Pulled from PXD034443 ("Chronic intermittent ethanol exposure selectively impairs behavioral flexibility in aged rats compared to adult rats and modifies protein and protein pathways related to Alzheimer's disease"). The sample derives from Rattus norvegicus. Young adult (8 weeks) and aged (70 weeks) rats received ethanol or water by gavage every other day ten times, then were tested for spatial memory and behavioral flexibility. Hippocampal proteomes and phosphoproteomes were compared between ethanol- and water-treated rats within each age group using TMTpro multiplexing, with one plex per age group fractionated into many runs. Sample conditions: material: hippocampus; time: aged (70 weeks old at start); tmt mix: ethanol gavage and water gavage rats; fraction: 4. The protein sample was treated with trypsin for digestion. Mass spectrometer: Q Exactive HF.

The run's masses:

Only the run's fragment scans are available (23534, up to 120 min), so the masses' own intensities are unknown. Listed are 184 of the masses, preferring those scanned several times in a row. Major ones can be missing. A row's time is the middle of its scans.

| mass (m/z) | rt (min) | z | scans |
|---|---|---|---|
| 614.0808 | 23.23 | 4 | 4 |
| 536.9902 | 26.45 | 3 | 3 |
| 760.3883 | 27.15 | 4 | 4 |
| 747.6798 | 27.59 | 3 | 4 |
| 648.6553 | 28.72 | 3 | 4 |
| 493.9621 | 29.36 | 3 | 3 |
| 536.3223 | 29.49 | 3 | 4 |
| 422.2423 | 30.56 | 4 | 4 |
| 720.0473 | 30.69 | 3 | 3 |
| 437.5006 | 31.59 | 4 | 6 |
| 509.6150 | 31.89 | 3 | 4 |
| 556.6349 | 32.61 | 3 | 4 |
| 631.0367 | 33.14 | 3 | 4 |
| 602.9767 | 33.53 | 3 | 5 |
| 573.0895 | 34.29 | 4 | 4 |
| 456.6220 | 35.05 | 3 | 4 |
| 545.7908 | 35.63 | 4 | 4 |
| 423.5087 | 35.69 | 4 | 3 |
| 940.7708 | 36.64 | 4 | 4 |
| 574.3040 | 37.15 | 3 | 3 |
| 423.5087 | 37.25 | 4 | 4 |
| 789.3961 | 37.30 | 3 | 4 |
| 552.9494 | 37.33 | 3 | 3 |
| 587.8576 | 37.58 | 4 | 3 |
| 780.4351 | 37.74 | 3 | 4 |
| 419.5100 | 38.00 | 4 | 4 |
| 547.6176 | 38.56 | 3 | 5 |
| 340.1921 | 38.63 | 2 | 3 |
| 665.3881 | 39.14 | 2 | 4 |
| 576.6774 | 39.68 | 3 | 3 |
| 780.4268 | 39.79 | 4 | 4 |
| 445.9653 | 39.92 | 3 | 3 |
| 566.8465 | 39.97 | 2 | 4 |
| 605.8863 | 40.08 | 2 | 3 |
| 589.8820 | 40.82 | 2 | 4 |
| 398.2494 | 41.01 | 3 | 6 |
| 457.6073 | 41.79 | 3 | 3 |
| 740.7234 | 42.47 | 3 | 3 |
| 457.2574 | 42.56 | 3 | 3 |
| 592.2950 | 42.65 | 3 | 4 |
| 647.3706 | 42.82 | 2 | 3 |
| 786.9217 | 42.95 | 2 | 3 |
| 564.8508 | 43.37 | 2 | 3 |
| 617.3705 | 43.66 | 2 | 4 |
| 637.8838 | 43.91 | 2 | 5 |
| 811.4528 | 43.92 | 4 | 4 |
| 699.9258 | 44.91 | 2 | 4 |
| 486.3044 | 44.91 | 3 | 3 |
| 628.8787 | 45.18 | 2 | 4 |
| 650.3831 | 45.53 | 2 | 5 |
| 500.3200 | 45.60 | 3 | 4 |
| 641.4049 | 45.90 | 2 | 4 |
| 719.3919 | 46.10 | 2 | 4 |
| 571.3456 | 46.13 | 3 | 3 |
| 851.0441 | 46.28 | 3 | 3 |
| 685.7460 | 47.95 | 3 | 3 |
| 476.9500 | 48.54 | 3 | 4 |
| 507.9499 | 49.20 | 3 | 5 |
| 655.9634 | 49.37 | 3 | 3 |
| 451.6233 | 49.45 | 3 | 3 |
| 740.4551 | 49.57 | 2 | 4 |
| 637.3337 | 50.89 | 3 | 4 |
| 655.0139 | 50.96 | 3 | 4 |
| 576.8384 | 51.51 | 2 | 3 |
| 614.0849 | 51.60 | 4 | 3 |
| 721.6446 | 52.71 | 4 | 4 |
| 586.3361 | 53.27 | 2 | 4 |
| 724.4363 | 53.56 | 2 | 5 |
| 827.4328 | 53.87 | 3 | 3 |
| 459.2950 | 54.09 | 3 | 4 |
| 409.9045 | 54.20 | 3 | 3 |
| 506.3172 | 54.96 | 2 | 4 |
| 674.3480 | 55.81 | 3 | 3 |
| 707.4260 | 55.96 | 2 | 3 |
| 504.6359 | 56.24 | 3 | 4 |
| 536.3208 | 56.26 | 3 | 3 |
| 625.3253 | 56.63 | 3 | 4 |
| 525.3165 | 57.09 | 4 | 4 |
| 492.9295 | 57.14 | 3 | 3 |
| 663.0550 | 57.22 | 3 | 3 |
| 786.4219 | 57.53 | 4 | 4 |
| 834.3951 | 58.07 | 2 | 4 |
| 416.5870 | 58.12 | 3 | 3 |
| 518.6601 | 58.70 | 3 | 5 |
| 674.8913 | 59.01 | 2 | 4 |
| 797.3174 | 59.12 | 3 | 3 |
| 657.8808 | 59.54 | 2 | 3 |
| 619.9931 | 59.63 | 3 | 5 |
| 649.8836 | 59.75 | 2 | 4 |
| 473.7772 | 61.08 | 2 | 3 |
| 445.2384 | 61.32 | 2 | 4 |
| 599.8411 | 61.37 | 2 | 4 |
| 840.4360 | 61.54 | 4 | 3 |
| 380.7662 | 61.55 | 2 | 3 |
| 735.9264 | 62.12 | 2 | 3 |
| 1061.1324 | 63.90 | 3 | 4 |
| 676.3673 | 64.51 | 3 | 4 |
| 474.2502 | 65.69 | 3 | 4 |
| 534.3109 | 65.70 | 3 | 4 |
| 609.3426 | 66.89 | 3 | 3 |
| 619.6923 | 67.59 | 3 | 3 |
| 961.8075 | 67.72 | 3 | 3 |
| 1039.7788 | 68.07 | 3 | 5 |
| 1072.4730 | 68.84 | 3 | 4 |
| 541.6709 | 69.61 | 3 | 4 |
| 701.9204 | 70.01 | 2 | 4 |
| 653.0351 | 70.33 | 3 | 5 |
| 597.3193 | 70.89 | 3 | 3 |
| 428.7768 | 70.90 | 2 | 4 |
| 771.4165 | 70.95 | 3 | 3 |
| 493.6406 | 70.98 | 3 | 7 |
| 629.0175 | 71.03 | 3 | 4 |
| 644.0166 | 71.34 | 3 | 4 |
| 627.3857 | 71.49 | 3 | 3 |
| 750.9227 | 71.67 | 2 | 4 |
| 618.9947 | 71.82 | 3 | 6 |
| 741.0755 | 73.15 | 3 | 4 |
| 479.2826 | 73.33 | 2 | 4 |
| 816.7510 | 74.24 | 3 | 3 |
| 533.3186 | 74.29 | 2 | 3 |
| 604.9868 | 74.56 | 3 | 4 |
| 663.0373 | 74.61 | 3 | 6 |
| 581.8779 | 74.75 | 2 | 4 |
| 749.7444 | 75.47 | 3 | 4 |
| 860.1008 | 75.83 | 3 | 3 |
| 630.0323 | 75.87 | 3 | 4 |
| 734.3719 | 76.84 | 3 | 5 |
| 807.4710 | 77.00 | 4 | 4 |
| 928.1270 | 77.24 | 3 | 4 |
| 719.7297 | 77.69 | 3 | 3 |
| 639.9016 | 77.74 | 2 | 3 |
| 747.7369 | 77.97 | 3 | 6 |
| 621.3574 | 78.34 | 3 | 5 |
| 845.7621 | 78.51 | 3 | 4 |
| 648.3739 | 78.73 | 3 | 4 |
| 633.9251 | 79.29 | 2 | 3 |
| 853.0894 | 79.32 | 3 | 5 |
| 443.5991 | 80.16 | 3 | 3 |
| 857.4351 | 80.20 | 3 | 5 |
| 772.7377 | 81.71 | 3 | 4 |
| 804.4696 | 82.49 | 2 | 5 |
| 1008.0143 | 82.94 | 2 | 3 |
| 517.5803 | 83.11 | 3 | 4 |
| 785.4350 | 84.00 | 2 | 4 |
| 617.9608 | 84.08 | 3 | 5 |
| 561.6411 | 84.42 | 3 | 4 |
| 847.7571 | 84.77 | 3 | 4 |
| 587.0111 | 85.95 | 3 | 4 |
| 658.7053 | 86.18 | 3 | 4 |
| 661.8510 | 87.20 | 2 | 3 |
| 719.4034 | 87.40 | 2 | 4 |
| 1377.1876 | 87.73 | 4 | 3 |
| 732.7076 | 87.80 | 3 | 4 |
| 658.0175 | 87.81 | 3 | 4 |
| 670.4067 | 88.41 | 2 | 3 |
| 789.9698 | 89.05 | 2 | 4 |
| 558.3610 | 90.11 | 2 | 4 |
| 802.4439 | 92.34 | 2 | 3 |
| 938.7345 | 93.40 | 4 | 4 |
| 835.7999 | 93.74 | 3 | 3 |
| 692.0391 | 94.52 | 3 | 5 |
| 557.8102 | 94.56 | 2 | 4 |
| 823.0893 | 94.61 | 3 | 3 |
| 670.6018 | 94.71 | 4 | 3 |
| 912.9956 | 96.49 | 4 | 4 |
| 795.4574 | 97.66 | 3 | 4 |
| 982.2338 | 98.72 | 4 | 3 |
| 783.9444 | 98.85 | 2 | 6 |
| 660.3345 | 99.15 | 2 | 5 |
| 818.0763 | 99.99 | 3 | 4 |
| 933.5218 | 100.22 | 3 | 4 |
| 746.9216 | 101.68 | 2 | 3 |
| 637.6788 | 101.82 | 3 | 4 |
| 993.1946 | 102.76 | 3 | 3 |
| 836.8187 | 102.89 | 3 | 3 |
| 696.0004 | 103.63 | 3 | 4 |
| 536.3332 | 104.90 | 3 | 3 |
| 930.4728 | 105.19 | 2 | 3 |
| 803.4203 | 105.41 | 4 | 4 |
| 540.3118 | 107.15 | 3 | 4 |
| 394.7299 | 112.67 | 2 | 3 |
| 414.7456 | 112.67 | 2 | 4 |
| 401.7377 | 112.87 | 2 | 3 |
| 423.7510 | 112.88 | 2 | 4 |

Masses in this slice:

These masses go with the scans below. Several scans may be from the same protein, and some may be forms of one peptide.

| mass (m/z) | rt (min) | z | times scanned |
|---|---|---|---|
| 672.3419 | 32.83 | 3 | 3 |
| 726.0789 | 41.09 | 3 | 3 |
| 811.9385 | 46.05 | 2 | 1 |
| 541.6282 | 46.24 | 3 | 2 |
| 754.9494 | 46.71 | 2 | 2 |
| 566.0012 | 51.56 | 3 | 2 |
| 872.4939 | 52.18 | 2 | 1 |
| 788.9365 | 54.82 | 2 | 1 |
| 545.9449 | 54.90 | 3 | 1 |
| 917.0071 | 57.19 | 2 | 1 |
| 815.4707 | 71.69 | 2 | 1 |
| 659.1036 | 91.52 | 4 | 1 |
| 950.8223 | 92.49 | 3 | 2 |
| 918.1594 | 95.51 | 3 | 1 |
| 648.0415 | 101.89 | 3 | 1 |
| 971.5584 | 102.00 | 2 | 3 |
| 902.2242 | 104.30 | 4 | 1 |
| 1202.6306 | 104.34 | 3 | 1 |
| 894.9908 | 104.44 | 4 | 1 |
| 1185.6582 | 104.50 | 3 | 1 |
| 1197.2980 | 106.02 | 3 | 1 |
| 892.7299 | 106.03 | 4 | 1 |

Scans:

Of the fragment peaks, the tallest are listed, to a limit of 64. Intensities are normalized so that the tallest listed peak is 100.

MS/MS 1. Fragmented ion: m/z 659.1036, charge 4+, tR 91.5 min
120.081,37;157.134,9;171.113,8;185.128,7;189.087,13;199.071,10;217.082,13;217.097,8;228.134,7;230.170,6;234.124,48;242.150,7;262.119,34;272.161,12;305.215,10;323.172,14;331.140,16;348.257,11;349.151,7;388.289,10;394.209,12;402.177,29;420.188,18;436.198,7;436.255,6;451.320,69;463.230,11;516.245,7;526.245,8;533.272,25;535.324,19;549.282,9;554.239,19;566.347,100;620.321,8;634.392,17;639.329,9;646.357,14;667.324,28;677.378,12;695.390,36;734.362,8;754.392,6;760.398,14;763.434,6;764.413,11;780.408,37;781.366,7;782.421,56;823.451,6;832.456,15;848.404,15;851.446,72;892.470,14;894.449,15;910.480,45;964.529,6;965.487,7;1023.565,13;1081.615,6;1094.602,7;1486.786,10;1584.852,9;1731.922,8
First choice: NFSAIINPPQAC(cam)ILAIGASEDK(tmtpro), very strong
Protein: Dihydrolipoyllysine-residue acetyltransferase component of pyruvate dehydrogenase complex, mitochondrial (Dlat, P08461)
Peak identities:
120.081	immonium F
157.134	internal AI-CO
171.113	internal IG
185.128	internal AI
189.087	internal SE-CO
199.071	internal SE-H2O
217.082	internal SE
228.134	internal IN
234.124	a2
242.150	internal AIG
262.119	b2
272.161	internal SAI
305.215	cleaved tag
323.172	internal PPQ
331.140	b3-H2O
349.151	b3
394.209	internal PPQA
402.177	b4-H2O
420.188	b4
451.320	y1
516.245	b5-NH3
533.272	b5
554.239	internal PPQAC(cam)
566.347	y2
646.357	b6
667.324	internal PPQAC(cam)I
677.378	y3-H2O
695.390	y3
760.398	b7
764.413	y4-H2O
782.421	y4
892.470	y6-H2O
910.480	y6
1023.565	y7
1094.602	y8

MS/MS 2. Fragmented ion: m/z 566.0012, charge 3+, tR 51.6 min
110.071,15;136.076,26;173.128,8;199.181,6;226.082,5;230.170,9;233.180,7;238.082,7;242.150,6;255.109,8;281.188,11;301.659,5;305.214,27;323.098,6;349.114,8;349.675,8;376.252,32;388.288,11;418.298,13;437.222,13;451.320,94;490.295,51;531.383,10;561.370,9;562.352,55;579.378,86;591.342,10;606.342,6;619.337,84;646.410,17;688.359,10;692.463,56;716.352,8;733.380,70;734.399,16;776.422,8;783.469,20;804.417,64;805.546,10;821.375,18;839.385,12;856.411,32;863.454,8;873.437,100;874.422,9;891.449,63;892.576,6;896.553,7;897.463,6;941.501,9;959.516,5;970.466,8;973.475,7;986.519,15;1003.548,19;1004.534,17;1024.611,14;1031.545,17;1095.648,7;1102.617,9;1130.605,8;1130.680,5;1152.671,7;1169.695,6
First choice: (tmtpro)-ANENASLLQK(tmtpro), very strong
Protein: CAP-Gly domain-containing linker protein 1 (Clip1, Q9JK25)
Peak identities:
242.150	internal LQ
305.214	cleaved tag
376.252	b1
451.320	y1
490.295	b2
561.370	y2-H2O
562.352	y2-NH3
579.378	y2
591.342	a3
619.337	b3
692.463	y3
716.352	b4-NH3
733.380	b4
776.422	a5
804.417	b5
805.546	y4
863.454	a6
873.437	b6-H2O
874.422	b6-NH3
891.449	b6
892.576	y5
986.519	b7-H2O
1004.534	b7

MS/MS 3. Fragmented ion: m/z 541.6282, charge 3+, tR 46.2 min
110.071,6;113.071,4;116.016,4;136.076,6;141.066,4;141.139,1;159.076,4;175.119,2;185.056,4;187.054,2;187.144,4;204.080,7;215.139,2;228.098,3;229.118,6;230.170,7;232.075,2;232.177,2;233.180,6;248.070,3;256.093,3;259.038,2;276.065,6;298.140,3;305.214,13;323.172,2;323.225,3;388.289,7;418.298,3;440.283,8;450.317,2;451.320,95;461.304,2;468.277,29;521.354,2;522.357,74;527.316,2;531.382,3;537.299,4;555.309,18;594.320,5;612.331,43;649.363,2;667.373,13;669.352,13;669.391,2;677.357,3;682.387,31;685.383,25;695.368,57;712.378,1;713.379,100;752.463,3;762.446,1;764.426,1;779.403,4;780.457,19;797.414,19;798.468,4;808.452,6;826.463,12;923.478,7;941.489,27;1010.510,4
First choice: (tmtpro)-YSGTLDC(cam)AK(tmtpro), very strong
Protein: Mitochondrial carnitine/acylcarnitine carrier protein (Slc25a20, P97521)
Peak identities:
136.076	immonium Y
141.066	internal GT-H2O
159.076	internal GT
187.144	internal TL-CO
204.080	internal C(cam)A-CO
215.139	internal TL
229.118	internal LD
232.075	internal C(cam)A
248.070	internal DC(cam)-CO
276.065	internal DC(cam)
305.214	cleaved tag
440.283	a1
451.320	y1
468.277	b1
522.357	y2
527.316	a2
537.299	b2-H2O
555.309	b2
594.320	b3-H2O
612.331	b3
682.387	y3
685.383	a4
695.368	b4-H2O
713.379	b4
779.403	y4-H2O
797.414	y4
798.468	a5
808.452	b5-H2O
826.463	b5
923.478	b6-H2O
941.489	b6

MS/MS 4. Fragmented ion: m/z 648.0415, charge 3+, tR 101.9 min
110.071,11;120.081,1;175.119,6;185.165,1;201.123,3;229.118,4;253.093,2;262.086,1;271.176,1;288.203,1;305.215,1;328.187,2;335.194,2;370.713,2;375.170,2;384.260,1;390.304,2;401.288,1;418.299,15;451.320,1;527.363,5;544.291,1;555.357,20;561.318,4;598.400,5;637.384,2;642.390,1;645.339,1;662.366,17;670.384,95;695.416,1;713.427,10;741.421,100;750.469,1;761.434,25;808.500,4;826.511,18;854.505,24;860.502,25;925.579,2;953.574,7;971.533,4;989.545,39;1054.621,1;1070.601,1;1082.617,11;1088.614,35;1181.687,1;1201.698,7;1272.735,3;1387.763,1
First choice: (tmtpro)-LHDAIVEVVTC(cam)LLR, very strong
Protein: Dynamin-1-like protein (Dnm1l, O35303)
Peak identities:
110.071	immonium H
175.119	y1
201.123	internal VT
229.118	internal VE
253.093	internal HD
262.086	internal TC(cam)
271.176	y2-NH3
288.203	y2
305.215	cleaved tag
328.187	internal VEV
375.170	internal TC(cam)L
384.260	y3-NH3
390.304	a1
401.288	y3
418.299	b1
527.363	a2
544.291	y4-NH3
555.357	b2
561.318	y4
642.390	a3
645.339	y5-NH3
662.366	y5
670.384	b3
713.427	a4
741.421	b4
761.434	y6
826.511	a5
854.505	b5
860.502	y7
925.579	a6
953.574	b6
971.533	y8-H2O
989.545	y8
1054.621	a7
1070.601	y9-H2O
1082.617	b7
1088.614	y9
1181.687	b8
1201.698	y10
1272.735	y11
1387.763	y12

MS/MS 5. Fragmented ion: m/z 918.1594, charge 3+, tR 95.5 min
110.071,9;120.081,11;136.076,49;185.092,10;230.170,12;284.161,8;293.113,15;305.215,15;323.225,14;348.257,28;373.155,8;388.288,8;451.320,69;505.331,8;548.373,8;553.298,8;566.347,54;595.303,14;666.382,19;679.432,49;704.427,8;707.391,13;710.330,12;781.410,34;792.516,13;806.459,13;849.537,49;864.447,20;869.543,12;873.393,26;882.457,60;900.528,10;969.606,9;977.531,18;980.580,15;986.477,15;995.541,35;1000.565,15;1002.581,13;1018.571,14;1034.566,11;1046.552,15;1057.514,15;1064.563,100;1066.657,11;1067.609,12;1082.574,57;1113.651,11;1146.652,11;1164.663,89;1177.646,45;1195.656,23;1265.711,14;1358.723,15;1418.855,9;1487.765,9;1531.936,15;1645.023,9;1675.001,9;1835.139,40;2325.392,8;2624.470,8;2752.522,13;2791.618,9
First choice: (tmtpro)-M(ox)TLDTLSIYETPSMGLLDK(tmtpro), very strong
Protein: Eukaryotic translation initiation factor 3 subunit B (Eif3b, Q4G061)
Peak identities:
136.076	immonium Y
185.092	internal PS
293.113	internal YE
305.215	cleaved tag
373.155	internal PSMG
451.320	y1
553.298	b2
566.347	y2
666.382	b3
679.432	y3
781.410	b4
792.516	y4
849.537	y5
864.447	b5-H2O
882.457	b5
977.531	b6-H2O
980.580	y6
995.541	b6
1018.571	b7-CH4SO
1064.563	b7-H2O
1067.609	y7
1082.574	b7
1146.652	y8-H2O
1164.663	y8
1177.646	b8-H2O
1195.656	b8
1265.711	y9
1358.723	b9
1487.765	b10

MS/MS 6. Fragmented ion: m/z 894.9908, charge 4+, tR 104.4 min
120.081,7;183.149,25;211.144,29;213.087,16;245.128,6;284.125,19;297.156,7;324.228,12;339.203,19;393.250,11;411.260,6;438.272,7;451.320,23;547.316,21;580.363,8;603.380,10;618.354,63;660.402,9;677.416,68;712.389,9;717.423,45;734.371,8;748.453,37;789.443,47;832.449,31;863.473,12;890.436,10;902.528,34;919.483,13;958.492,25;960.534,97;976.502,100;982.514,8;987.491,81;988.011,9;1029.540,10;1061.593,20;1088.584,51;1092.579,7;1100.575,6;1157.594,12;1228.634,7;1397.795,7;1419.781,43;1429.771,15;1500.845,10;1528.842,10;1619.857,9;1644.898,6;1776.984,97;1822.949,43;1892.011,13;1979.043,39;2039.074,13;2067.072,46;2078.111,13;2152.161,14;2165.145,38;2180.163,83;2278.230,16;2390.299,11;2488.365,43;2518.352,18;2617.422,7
First choice: (tmtpro)-GGQAVDSGIPLLSVSDPFIPLQVPDAPEK(tmtpro) and a sodium ion in place of a proton (+21.982 Da), position not fixed by the fragments, strong
Protein: AP2-associated protein kinase 1 (Aak1, P0C1X8)
Peak identities:
120.081	immonium F
183.149	internal IP-CO
211.144	internal IP
213.087	internal PD
245.128	internal PF
284.125	internal PDA
324.228	internal IPL
339.203	internal PLQ
411.260	internal PLLS
438.272	internal PLQV
451.320	y1
547.316	b3
580.363	y2
618.354	b4
677.416	y3
717.423	b5
748.453	y4
832.449	b6
863.473	y5
919.483	b7
958.492	b8-H2O
960.534	y6
976.502	b8
1397.795	y10
1822.949	b16
1892.011	y14
1979.043	y15
2039.074	a18
2067.072	b18
2078.111	y16
2152.161	a19
2165.145	y17
2180.163	b19
2278.230	y18
2390.299	b21
2488.365	y20
2518.352	b22
2617.422	b23

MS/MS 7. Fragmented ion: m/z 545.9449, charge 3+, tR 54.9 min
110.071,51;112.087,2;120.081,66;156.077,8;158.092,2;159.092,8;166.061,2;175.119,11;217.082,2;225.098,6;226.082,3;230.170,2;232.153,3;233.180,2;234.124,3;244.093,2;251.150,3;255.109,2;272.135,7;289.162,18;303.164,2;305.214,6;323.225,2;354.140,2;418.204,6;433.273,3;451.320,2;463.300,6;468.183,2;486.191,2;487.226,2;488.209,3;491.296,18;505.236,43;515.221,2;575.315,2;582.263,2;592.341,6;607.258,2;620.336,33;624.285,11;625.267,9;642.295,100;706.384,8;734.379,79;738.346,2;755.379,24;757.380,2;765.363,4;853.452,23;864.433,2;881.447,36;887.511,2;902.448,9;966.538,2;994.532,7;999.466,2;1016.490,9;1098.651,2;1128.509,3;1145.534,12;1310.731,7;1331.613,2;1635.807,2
First choice: (tmtpro)-WENFIHSENR, very strong
Protein: Casein kinase II subunit alpha (Csnk2a2, F7FH41)
Peak identities:
110.071	immonium H
112.087	immonium R-NH3
120.081	immonium F
158.092	y1-NH3
159.092	immonium W
175.119	y1
217.082	internal SE
225.098	internal HS
226.082	internal EN-H2O
244.093	internal EN
251.150	internal IH
272.135	y2-NH3
289.162	y2
305.214	cleaved tag
354.140	internal HSE
418.204	y3
463.300	a1
468.183	internal HSEN
487.226	y4-H2O
488.209	y4-NH3
491.296	b1
505.236	y4
592.341	a2
620.336	b2
624.285	y5-H2O
625.267	y5-NH3
642.295	y5
706.384	a3
734.379	b3
738.346	y6-NH3
755.379	y6
853.452	a4
881.447	b4
902.448	y7
966.538	a5
994.532	b5
999.466	y8-NH3
1016.490	y8
1128.509	y9-NH3
1145.534	y9

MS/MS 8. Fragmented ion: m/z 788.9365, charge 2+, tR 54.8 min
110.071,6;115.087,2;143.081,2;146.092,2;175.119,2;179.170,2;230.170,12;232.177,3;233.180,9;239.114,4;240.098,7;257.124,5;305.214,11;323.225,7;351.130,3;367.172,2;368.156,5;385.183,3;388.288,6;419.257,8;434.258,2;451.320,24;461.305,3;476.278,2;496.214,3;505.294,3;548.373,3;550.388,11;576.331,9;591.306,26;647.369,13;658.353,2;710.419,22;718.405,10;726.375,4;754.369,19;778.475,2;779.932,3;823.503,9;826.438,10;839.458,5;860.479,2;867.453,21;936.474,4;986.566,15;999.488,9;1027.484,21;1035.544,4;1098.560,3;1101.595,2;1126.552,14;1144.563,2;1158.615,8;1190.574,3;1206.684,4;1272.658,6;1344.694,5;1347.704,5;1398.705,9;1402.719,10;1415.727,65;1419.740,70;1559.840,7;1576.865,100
First choice: (tmtpro)-NGDYLC(cam)VK(tmtpro), very strong
Protein: Eukaryotic translation initiation factor 3 subunit B (Eif3b, Q4G061)
Peak identities:
305.214	cleaved tag
419.257	b1
451.320	y1
476.278	b2
550.388	y2
591.306	b3
710.419	y3
726.375	a4
754.369	b4
779.932	p-H2O²⁺
823.503	y4
839.458	a5
867.453	b5
986.566	y5
999.488	a6
1027.484	b6
1098.560	a7
1101.595	y6
1126.552	b7
1158.615	y7
1576.865	p

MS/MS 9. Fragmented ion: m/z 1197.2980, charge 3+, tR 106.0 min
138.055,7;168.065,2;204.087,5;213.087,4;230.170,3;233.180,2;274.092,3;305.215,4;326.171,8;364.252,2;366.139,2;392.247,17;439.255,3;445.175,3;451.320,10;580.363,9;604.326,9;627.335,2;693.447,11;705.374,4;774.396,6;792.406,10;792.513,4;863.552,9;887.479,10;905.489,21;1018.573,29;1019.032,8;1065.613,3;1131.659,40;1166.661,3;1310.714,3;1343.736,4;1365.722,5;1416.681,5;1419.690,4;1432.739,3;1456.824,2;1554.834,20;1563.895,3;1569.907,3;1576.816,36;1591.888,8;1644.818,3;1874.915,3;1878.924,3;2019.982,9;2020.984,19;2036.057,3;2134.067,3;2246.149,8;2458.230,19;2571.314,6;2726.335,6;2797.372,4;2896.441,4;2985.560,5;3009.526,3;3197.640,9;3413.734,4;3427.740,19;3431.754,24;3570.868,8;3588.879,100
First choice: not identified

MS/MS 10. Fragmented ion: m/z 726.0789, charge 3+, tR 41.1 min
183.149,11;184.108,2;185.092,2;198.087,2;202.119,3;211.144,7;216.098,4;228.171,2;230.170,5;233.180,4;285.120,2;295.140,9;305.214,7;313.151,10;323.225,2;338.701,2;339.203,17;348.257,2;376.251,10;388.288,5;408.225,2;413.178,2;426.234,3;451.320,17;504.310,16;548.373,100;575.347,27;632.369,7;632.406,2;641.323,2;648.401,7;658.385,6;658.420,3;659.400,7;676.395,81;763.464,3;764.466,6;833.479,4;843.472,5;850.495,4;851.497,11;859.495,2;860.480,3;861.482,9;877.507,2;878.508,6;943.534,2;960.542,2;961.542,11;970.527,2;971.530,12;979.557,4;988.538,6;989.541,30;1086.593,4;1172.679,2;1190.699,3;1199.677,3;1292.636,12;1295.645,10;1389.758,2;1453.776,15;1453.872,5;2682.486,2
First choice: (tmtpro)-AQATPSQPLQSSQPK(tmtpro), very strong
Protein: AP2-associated protein kinase 1 (Aak1, P0C1X8)
Peak identities:
183.149	internal PL-CO
185.092	internal PS
198.087	internal SQ-H2O
211.144	internal PL
216.098	internal SQ
295.140	internal PSQ-H2O
305.214	cleaved tag
313.151	internal PSQ
339.203	internal QPL
348.257	a1
376.251	b1
426.234	internal SQPL
451.320	y1
504.310	b2
548.373	y2
575.347	b3
641.323	internal PLQSSQ
648.401	a4
658.385	b4-H2O
658.420	y3-H2O
659.400	y3-NH3
676.395	b4
763.464	y4
850.495	y5
860.480	b6
960.542	y6-H2O
970.527	b7-H2O
988.538	b7

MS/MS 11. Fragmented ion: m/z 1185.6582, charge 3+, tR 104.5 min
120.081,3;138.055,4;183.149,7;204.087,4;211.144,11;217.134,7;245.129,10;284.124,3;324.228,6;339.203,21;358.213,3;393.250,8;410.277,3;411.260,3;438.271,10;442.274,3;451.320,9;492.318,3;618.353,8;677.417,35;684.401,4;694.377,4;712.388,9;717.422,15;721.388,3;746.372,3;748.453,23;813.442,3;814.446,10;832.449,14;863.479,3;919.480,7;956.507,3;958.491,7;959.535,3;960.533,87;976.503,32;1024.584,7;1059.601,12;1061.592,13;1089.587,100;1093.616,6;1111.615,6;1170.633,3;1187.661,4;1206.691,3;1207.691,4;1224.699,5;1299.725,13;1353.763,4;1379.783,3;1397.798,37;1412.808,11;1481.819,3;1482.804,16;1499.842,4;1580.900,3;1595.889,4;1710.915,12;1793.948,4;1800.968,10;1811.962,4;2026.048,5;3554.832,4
Compared with scan 6, the neutral mass is about 21.98 Da lighter. Shared peaks include scan 6's b7, b8, y1, y3, y4, y5, y6 and y10. Moved by the same mass: scan 6's b16 to 1800.968.
First choice: (tmtpro)-GGQAVDSGIPLLSVSDPFIPLQVPDAPEK(tmtpro), very strong
Protein: AP2-associated protein kinase 1 (Aak1, P0C1X8)
Peak identities:
120.081	immonium F
183.149	internal IP-CO
211.144	internal IP
217.134	internal PF-CO
245.129	internal PF
284.124	internal PDA
324.228	internal IPL
339.203	internal PLQ
358.213	internal PFI
411.260	internal PLLS
438.271	internal PLQV
451.320	y1
618.353	b4
677.417	y3
717.422	b5
748.453	y4
814.446	b6-H2O
832.449	b6
863.479	y5
919.480	b7
958.491	b8-H2O
960.533	y6
976.503	b8
1059.601	y7
1061.592	a9
1089.587	b9
1170.633	y8-NH3
1187.661	y8
1224.699	y20-H2O²⁺
1299.725	b11
1353.763	y23-NH3²⁺
1379.783	y10-H2O
1397.798	y10
1412.808	b12
1481.819	b13-H2O
1482.804	b13-NH3
1499.842	b13
1580.900	b14-H2O
1800.968	b16

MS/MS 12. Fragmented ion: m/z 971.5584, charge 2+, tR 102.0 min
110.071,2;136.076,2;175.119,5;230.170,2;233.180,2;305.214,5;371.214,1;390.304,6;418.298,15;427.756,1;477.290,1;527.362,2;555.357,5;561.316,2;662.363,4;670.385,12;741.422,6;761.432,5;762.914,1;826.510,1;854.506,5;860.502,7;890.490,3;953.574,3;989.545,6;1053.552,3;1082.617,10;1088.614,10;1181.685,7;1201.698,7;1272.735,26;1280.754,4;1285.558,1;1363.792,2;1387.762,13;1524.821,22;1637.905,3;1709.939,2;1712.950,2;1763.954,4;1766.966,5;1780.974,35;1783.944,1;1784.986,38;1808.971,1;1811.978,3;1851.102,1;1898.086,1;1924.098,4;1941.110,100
The same neutral mass as scan 4, at another charge and at about the same time. Recurring here: scan 4's y5, y6, y7, y8, y9, y10, y11 and y12.
First choice: (tmtpro)-LHDAIVEVVTC(cam)LLR, very strong
Protein: Dynamin-1-like protein (Dnm1l, O35303)
Peak identities:
110.071	immonium H
175.119	y1
305.214	cleaved tag
390.304	a1
418.298	b1
527.362	a2
555.357	b2
561.316	y4
662.363	y5
670.385	b3
741.422	b4
761.432	y6
762.914	y13²⁺
826.510	a5
854.506	b5
860.502	y7
953.574	b6
989.545	y8
1082.617	b7
1088.614	y9
1181.685	b8
1201.698	y10
1272.735	y11
1280.754	b9
1363.792	b10-H2O
1387.762	y12
1524.821	y13

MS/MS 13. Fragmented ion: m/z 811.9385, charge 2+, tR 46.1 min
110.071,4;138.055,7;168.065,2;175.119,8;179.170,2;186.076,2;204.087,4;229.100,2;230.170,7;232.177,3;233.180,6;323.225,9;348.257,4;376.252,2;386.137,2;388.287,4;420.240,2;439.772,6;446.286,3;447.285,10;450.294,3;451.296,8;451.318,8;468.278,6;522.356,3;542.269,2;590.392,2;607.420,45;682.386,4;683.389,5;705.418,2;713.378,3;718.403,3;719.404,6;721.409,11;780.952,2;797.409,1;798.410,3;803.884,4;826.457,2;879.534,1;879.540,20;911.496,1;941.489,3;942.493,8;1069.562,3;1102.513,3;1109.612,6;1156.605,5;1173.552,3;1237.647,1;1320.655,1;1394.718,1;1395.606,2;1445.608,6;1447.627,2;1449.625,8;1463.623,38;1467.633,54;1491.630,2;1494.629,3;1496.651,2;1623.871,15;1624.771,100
Same neutral mass as scan 3, at another charge and at about the same time. The peaks in common include that scan's b1, b4, b5, b6, y1, y2, y3 and y4.
First choice: (tmtpro)-YSGTLDC(cam)AK(tmtpro), strong
Protein: Mitochondrial carnitine/acylcarnitine carrier protein (Slc25a20, P97521)
Peak identities:
451.318	y1
468.278	b1
522.356	y2
682.386	y3
713.378	b4
797.409	y4
826.457	b5
941.489	b6

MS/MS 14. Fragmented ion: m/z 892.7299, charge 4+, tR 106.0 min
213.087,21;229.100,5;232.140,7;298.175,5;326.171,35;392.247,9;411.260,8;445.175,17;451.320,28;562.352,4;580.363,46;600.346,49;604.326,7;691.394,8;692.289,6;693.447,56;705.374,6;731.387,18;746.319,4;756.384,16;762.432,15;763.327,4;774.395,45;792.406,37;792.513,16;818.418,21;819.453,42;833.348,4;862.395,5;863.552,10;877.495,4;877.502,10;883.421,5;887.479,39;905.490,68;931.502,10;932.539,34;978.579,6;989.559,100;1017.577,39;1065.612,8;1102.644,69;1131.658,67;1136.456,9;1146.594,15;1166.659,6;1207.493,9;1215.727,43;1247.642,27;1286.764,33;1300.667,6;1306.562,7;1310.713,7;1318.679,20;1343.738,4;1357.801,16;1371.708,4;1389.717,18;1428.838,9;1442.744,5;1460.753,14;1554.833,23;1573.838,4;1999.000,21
First choice: (tmtpro)-SPDTSLLLPDLLPMTDPFGSTSDAVIEK(tmtpro), very strong
Protein: AP2-associated protein kinase 1 (Aak1, P0C1X8)
Peak identities:
326.171	internal LPD
392.247	b1
445.175	internal PMTD
451.320	y1
562.352	y2-H2O
580.363	y2
604.326	b3
693.447	y3
705.374	b4
774.395	b5-H2O
792.406	b5
792.513	y4
863.552	y5
877.495	a6
887.479	b6-H2O
905.490	b6
978.579	y6
1065.612	y7
1131.658	b8
1166.659	y8
1310.713	y10
1343.738	b10
1554.833	y12
1999.000	y16
Further peaks fit a co-eluting peptide: (tmtpro)-DLSAAGIGLLAAATQSLSMPASLGR, charge 3, m/z 892.50; its peaks: y2 232.140, y6 600.346, b4 691.394, y7 731.387, b5 762.432, y8 818.418, b6 819.453, y9 931.502, b7 932.539, b8 989.559, b9 1102.644, y11 1146.594, b10 1215.727, y12 1247.642, b11 1286.764, y13 1318.679, b12 1357.801, y14 1389.717, b13 1428.838, y15 1460.753, y16 1573.838

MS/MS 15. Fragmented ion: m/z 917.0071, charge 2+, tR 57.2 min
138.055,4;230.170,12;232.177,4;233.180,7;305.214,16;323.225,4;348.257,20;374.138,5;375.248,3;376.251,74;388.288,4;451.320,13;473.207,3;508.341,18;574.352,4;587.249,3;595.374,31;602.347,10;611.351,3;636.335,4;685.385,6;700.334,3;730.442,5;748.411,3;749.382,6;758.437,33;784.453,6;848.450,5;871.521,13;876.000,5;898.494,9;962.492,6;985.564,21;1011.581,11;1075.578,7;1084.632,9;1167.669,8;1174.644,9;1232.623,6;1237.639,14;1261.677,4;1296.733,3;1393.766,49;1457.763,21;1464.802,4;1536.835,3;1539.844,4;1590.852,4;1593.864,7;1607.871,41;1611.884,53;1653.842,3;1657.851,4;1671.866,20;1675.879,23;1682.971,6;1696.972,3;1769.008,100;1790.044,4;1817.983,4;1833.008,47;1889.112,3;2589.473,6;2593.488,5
First choice: (tmtpro)-APEM(ox)VNLYSGK(tmtpro), very strong
Protein: AP2-associated protein kinase 1 (Aak1, P0C1X8)
Peak identities:
305.214	cleaved tag
348.257	a1
374.138	internal PEM(ox)
376.251	b1
451.320	y1
473.207	internal PEM(ox)V
508.341	y2
574.352	a3
587.249	internal PEM(ox)VN
595.374	y3
602.347	b3
685.385	b4-CH4SO
700.334	internal PEM(ox)VNL
749.382	b4
758.437	y4
784.453	b5-CH4SO
848.450	b5
871.521	y5
898.494	b6-CH4SO
962.492	b6
985.564	y6
1011.581	b7-CH4SO
1075.578	b7
1084.632	y7
1167.669	y8-CH4SO
1174.644	b8-CH4SO
1261.677	b9-CH4SO
1393.766	y10-CH4SO
1457.763	y10
1833.008	p

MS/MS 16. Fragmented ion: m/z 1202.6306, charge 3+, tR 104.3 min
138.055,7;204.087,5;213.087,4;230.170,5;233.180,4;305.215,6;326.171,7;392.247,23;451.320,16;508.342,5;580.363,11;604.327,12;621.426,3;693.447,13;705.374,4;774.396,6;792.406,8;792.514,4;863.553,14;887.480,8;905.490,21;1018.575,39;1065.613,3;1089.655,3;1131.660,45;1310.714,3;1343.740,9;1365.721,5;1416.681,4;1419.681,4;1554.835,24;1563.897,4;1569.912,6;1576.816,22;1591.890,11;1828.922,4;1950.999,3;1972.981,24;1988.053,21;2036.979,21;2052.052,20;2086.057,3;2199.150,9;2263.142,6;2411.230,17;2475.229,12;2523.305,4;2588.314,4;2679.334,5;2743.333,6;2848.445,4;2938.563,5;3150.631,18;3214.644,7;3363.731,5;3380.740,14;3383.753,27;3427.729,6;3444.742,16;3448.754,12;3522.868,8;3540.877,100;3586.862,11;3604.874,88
Relative to scan 14, this peptide measures about 37.98 Da heavier. The peaks in common include scan 14's y1, y2, y3, y4, y5, y7, y10 and y12. Shifted by that mass: that scan's y16 to 2036.979.
First choice: (tmtpro)-SPDTSLLLPDLLPM(ox)TDPFGSTSDAVIEK(tmtpro) and a sodium ion in place of a proton (+21.982 Da), position not fixed by the fragments, moderate; (tmtpro)-SPDTSLLLPDLLP(ox)MTDPFGSTSDAVIEK(tmtpro) plus a sodium ion in place of a proton (+21.982 Da), site not determined, very weak
The fragments leave the site open.
Protein: AP2-associated protein kinase 1 (Aak1, P0C1X8)
Peak identities (best match):
213.087	internal PD
305.215	cleaved tag
326.171	internal LPD
392.247	b1
451.320	y1
580.363	y2
604.327	b3
693.447	y3
705.374	b4
774.396	b5-H2O
792.406	b5
792.514	y4
863.553	y5
887.480	b6-H2O
905.490	b6
1018.575	b7
1065.613	y7
1131.660	b8
1310.714	y10
1343.740	b10
1554.835	y12
1569.912	b12
1972.981	y16-CH4SO
1988.053	b16-CH4SO
2036.979	y16
2052.052	b16
2086.057	y17-CH4SO
2199.150	y18-CH4SO
2263.142	y18
2411.230	y20-CH4SO
2475.229	y20
2588.314	y21
2679.334	b23-CH4SO
2743.333	b23
2938.563	y25-CH4SO
3150.631	y27-CH4SO
3214.644	y27

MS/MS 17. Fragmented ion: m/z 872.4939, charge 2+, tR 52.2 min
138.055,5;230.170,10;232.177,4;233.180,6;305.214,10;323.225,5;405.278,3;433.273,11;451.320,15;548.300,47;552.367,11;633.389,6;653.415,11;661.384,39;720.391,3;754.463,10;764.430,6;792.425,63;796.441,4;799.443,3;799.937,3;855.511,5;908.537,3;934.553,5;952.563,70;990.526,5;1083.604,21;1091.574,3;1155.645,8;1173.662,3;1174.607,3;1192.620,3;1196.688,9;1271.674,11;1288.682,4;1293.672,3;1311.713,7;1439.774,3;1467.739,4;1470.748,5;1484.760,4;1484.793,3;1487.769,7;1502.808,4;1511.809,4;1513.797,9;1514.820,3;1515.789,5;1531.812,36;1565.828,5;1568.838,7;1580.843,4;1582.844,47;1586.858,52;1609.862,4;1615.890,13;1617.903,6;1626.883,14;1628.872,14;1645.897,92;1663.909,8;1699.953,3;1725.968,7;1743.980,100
First choice: (tmtpro)-QDIMPTTTTK(tmtpro), very strong
Protein: Stonin-2 (Ston2, D4AB66)
Peak identities:
305.214	cleaved tag
405.278	a1
433.273	b1
451.320	y1
548.300	b2
552.367	y2
633.389	a3
653.415	y3
661.384	b3
754.463	y4
764.430	a4
792.425	b4
855.511	y5
934.553	y6-H2O
952.563	y6
990.526	b6
1083.604	y7
1091.574	b7
1174.607	b8-H2O
1192.620	b8
1196.688	y8
1293.672	b9
1311.713	y9
1743.980	p

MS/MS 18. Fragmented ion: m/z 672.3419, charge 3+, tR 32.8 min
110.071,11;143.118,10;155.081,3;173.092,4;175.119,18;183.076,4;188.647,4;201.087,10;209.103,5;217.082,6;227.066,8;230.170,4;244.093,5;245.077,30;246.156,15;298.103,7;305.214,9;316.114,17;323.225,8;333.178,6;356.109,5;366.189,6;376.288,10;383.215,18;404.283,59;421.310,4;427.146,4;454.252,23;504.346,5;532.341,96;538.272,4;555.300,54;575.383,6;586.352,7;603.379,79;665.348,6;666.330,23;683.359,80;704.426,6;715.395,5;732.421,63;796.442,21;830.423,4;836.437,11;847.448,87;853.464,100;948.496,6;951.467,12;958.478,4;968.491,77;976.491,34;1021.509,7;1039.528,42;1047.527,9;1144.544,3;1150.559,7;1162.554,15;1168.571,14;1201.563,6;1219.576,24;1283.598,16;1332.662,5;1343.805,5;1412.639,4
First choice: (tmtpro)-VQAEDEAN(deam)GLQTAHAR, very strong
Protein: CAP-Gly domain-containing linker protein 1 (Clip1, Q9JK25)
Peak identities:
110.071	immonium H
155.081	internal TA-H2O
173.092	internal TA
175.119	y1
183.076	internal AE-H2O
201.087	internal AE
209.103	internal AH
217.082	internal ED-CO
227.066	internal ED-H2O
244.093	internal AN(deam)G
245.077	internal ED
246.156	y2
298.103	internal AED-H2O
305.214	cleaved tag
316.114	internal AED
333.178	y6-H2O²⁺
366.189	y3-NH3
376.288	a1
383.215	y3
404.283	b1
454.252	y4
504.346	a2
532.341	b2
538.272	y5-NH3
555.300	y5
575.383	a3
586.352	b3-NH3
603.379	b3
665.348	y6-H2O
683.359	y6
704.426	a4
715.395	b4-NH3
732.421	b4
796.442	y7
830.423	b5-NH3
836.437	y8-NH3
847.448	b5
853.464	y8
948.496	a6
951.467	y9-NH3
958.478	b6-H2O
968.491	y9
976.491	b6
1021.509	y10-H2O
1039.528	y10
1047.527	b7
1144.544	b8-H2O
1150.559	y11-H2O
1162.554	b8
1168.571	y11
1201.563	b9-H2O
1219.576	b9
1283.598	y12
1332.662	b10
1412.639	y13

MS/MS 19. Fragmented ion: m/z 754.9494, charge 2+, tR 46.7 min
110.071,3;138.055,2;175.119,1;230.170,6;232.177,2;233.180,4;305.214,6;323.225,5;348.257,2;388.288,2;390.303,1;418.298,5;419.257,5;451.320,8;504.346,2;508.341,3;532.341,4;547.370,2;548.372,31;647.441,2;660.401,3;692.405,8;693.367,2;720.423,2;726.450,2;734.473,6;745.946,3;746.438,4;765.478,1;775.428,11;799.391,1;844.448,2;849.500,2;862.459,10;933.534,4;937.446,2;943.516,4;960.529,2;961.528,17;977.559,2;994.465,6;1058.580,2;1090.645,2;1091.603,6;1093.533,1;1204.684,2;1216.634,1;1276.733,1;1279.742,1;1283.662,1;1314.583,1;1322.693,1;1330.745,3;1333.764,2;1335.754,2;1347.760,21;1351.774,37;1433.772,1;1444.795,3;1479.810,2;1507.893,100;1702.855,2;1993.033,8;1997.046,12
First choice: (tmtpro)-NIQDSVPK(tmtpro), very strong
Protein: Dynamin-1-like protein (Dnm1l, O35303)
Peak identities:
305.214	cleaved tag
419.257	b1
451.320	y1
504.346	a2
532.341	b2
548.372	y2
647.441	y3
660.401	b3
734.473	y4
745.946	p-H2O²⁺
746.438	p-NH3²⁺
775.428	b4
844.448	b5-H2O
849.500	y5
862.459	b5
933.534	a6
943.516	b6-H2O
960.529	y6-NH3
961.528	b6
977.559	y6
1058.580	b7
1090.645	y7

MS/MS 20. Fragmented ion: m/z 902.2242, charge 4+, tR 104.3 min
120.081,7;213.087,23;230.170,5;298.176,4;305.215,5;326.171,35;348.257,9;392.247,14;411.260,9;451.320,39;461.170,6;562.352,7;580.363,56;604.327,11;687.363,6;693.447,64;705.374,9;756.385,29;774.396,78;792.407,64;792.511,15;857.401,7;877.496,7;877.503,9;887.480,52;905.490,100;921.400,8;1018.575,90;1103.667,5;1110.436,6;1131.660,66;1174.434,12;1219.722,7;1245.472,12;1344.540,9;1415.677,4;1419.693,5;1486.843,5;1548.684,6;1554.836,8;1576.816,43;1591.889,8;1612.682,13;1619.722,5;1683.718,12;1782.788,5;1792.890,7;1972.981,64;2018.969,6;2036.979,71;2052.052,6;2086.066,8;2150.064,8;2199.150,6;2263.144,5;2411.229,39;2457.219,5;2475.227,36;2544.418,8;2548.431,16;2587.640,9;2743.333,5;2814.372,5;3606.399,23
Relative to scan 14, this peptide measures about 37.98 Da heavier. Shared peaks include that scan's b5, b6, b8, y1, y2, y3, y4 and y12. Moved by the same mass: scan 14's y16 to 2036.979.
First choice: (tmtpro)-SPDTSLLLPDLLPM(ox)TDPFGSTSDAVIEK(tmtpro) with a sodium ion in place of a proton (+21.982 Da) (unlocalised), moderate; (tmtpro)-SPDTSLLLPDLLP(ox)MTDPFGSTSDAVIEK(tmtpro) and a sodium ion in place of a proton (+21.982 Da), position not fixed by the fragments, very weak; (tmtpro)-SPDTSLLLP(ox)DLLPMTDPFGSTSDAVIEK(tmtpro) with a sodium ion in place of a proton (+21.982 Da); the site is not settled, very weak
The fragments leave the site open.
Protein: AP2-associated protein kinase 1 (Aak1, P0C1X8)
Peak identities (best match):
120.081	immonium F
213.087	internal PD
305.215	cleaved tag
326.171	internal LPD
392.247	b1
451.320	y1
562.352	y2-H2O
580.363	y2
604.327	b3
687.363	b4-H2O
693.447	y3
705.374	b4
774.396	b5-H2O
792.407	b5
792.511	y4
877.496	a6
887.480	b6-H2O
905.490	b6
1018.575	b7
1103.667	a8
1131.660	b8
1554.836	y12
1792.890	y14
1972.981	y16-CH4SO
2018.969	y16-H2O
2036.979	y16
2052.052	b16
2086.066	y17-CH4SO
2150.064	y17
2199.150	y18-CH4SO
2263.144	y18
2411.229	y20-CH4SO
2457.219	y20-H2O
2475.227	y20
2743.333	b23
2814.372	b24

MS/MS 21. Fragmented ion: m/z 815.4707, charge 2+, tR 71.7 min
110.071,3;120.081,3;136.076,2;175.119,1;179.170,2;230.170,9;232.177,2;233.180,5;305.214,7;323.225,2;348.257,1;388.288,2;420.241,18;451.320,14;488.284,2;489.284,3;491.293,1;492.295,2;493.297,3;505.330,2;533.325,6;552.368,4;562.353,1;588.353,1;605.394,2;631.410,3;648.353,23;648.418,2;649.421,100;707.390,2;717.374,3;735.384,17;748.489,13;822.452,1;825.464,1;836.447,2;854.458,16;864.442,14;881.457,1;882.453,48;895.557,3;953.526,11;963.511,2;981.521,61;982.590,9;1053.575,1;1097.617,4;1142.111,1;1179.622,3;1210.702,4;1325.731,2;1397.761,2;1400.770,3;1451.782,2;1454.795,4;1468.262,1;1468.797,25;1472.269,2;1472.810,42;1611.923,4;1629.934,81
First choice: (tmtpro)-DIDSFVPTK(tmtpro), very strong
Protein: Dihydrolipoyllysine-residue acetyltransferase component of pyruvate dehydrogenase complex, mitochondrial (Dlat, P08461)
Peak identities:
120.081	immonium F
305.214	cleaved tag
420.241	b1
451.320	y1
505.330	a2
533.325	b2
552.368	y2
631.410	y3-H2O
648.353	b3
649.421	y3
707.390	a4
717.374	b4-H2O
735.384	b4
748.489	y4
854.458	a5
864.442	b5-H2O
882.453	b5
895.557	y5
953.526	a6
963.511	b6-H2O
981.521	b6
982.590	y6
1097.617	y7
1179.622	b8
1210.702	y8
1629.934	p

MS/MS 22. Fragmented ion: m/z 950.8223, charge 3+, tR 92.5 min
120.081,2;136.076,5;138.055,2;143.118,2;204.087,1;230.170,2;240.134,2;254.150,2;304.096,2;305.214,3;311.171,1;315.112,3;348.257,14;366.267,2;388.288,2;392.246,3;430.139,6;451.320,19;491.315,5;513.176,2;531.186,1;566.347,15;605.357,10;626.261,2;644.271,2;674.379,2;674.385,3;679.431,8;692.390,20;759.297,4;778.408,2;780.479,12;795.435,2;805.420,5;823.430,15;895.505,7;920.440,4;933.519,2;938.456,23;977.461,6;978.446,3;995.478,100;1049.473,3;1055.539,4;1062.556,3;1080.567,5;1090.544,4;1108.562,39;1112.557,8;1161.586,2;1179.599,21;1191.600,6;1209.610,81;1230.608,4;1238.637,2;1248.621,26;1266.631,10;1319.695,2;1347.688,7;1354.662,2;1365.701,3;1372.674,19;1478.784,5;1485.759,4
First choice: (tmtpro)-SVNSMDGLASVLYPGC(cam)DTLDK(tmtpro), very strong
Protein: Fatty acid CoA ligase Acsl3 (Acsl3, Q63151)
Peak identities:
136.076	immonium Y
304.096	internal MDG
305.214	cleaved tag
315.112	internal PGC(cam)
392.246	b1
430.139	internal PGC(cam)D
451.320	y1
491.315	b2
531.186	internal PGC(cam)DT
566.347	y2
605.357	b3
644.271	internal PGC(cam)DTL
674.379	b4-H2O
679.431	y3
692.390	b4
780.479	y4
795.435	a5
805.420	b5-H2O
823.430	b5
895.505	y5
920.440	b6-H2O
938.456	b6
977.461	b7-H2O
978.446	b7-NH3
995.478	b7
1055.539	y6
1080.567	a8
1090.544	b8-H2O
1108.562	b8
1112.557	y7
1161.586	b9-H2O
1179.599	b9
1191.600	y8-H2O
1209.610	y8
1238.637	a10
1248.621	b10-H2O
1266.631	b10
1347.688	b11-H2O
1354.662	y9-H2O
1365.701	b11
1372.674	y9
1478.784	b12
1485.759	y10

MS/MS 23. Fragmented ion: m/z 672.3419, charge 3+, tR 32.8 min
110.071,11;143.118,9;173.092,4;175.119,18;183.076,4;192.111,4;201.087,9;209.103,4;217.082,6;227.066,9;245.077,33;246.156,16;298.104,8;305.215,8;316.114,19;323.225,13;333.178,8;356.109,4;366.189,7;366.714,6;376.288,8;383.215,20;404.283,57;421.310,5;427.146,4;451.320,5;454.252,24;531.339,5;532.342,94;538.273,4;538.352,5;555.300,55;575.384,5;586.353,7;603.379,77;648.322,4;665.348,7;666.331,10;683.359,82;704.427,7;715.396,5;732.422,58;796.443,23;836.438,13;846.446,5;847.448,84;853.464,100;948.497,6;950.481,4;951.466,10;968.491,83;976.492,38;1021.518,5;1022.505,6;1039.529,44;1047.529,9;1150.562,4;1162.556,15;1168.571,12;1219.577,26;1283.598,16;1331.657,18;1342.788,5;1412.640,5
Same precursor as scan 18 and at about the same time. Recurring here: that scan's y6, y7, y8, y9, y10, y11, y12 and y13.
First choice: (tmtpro)-VQAEDEAN(deam)GLQTAHAR, very strong
Protein: CAP-Gly domain-containing linker protein 1 (Clip1, Q9JK25)
Peak identities:
110.071	immonium H
173.092	internal TA
175.119	y1
183.076	internal AE-H2O
192.111	y3²⁺
201.087	internal AE
209.103	internal AH
217.082	internal ED-CO
227.066	internal ED-H2O
245.077	internal ED
246.156	y2
298.104	internal AED-H2O
305.215	cleaved tag
316.114	internal AED
333.178	y6-H2O²⁺
366.189	y3-NH3
376.288	a1
383.215	y3
404.283	b1
454.252	y4
532.342	b2
538.273	y5-NH3
555.300	y5
575.384	a3
586.353	b3-NH3
603.379	b3
665.348	y6-H2O
683.359	y6
704.427	a4
715.396	b4-NH3
732.422	b4
796.443	y7
836.438	y8-NH3
847.448	b5
853.464	y8
948.497	a6
950.481	y9-H2O
951.466	y9-NH3
968.491	y9
976.492	b6
1021.518	y10-H2O
1022.505	y10-NH3
1039.529	y10
1047.529	b7
1150.562	y11-H2O
1162.556	b8
1168.571	y11
1219.577	b9
1283.598	y12
1412.640	y13

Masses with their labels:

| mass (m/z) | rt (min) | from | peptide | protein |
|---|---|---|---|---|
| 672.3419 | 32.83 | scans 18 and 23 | (tmtpro)-VQAEDEAN(deam)GLQTAHAR | Clip1 |
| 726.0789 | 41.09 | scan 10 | (tmtpro)-AQATPSQPLQSSQPK(tmtpro) | Aak1 |
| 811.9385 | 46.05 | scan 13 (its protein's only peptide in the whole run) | (tmtpro)-YSGTLDC(cam)AK(tmtpro) | Slc25a20 (rests on one peptide) |
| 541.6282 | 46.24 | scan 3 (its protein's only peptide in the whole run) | (tmtpro)-YSGTLDC(cam)AK(tmtpro) | Slc25a20 (rests on one peptide) |
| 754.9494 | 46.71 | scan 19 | (tmtpro)-NIQDSVPK(tmtpro) | Dnm1l |
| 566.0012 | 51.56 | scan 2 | (tmtpro)-ANENASLLQK(tmtpro) | Clip1 |
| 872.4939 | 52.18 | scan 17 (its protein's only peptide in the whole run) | (tmtpro)-QDIMPTTTTK(tmtpro) | Ston2 (rests on one peptide) |
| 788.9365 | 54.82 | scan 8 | (tmtpro)-NGDYLC(cam)VK(tmtpro) | Eif3b |
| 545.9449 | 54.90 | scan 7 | (tmtpro)-WENFIHSENR | Csnk2a2 |
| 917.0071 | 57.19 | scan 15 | (tmtpro)-APEM(ox)VNLYSGK(tmtpro) | Aak1 |
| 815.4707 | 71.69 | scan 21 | (tmtpro)-DIDSFVPTK(tmtpro) | Dlat |
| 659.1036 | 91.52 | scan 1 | NFSAIINPPQAC(cam)ILAIGASEDK(tmtpro) | Dlat |
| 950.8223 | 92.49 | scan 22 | (tmtpro)-SVNSMDGLASVLYPGC(cam)DTLDK(tmtpro) | Acsl3 |
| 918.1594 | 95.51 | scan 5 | (tmtpro)-M(ox)TLDTLSIYETPSMGLLDK(tmtpro) | Eif3b |
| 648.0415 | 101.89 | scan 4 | (tmtpro)-LHDAIVEVVTC(cam)LLR | Dnm1l |
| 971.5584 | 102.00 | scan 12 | (tmtpro)-LHDAIVEVVTC(cam)LLR | Dnm1l |
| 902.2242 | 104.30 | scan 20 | (tmtpro)-SPDTSLLLPDLLPM(ox)TDPFGSTSDAVIEK(tmtpro) and a sodium ion in place of a proton (+21.982 Da), position not fixed by the fragments (site uncertain) | Aak1 |
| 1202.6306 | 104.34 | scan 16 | (tmtpro)-SPDTSLLLPDLLPM(ox)TDPFGSTSDAVIEK(tmtpro) plus a sodium ion in place of a proton (+21.982 Da), site not determined (site uncertain) | Aak1 |
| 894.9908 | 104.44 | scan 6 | (tmtpro)-GGQAVDSGIPLLSVSDPFIPLQVPDAPEK(tmtpro) plus a sodium ion in place of a proton (+21.982 Da), site not determined | Aak1 |
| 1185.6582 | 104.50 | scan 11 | (tmtpro)-GGQAVDSGIPLLSVSDPFIPLQVPDAPEK(tmtpro) | Aak1 |
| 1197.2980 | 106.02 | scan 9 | unassigned | - |
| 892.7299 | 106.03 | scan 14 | (tmtpro)-SPDTSLLLPDLLPMTDPFGSTSDAVIEK(tmtpro) | Aak1 |

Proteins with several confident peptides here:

- Scans 1 and 21: 2 peptides of Dihydrolipoyllysine-residue acetyltransferase component of pyruvate dehydrogenase complex, mitochondrial (Dlat, P08461). These scans cover residues 374-382 and 560-581 of its 632 residues.
- Scans 2, 18 and 23: 2 peptides of CAP-Gly domain-containing linker protein 1 (Clip1, Q9JK25). These scans cover residues 128-143 and 841-850 of its 1320 residues.
- Scans 4, 12 and 19: 2 peptides of Dynamin-1-like protein (Dnm1l, O35303). These scans cover residues 473-486 and 680-687 of its 755 residues.
- Scans 5 and 8: 2 peptides of Eukaryotic translation initiation factor 3 subunit B (Eif3b, Q4G061). These scans cover residues 424-442 and 505-512 of its 797 residues.
- Scans 6, 10, 11, 14, 15, 16 and 20: 4 peptides of AP2-associated protein kinase 1 (Aak1, P0C1X8). These scans cover residues 227-237, 419-433, 763-791 and 798-825 of its 962 residues.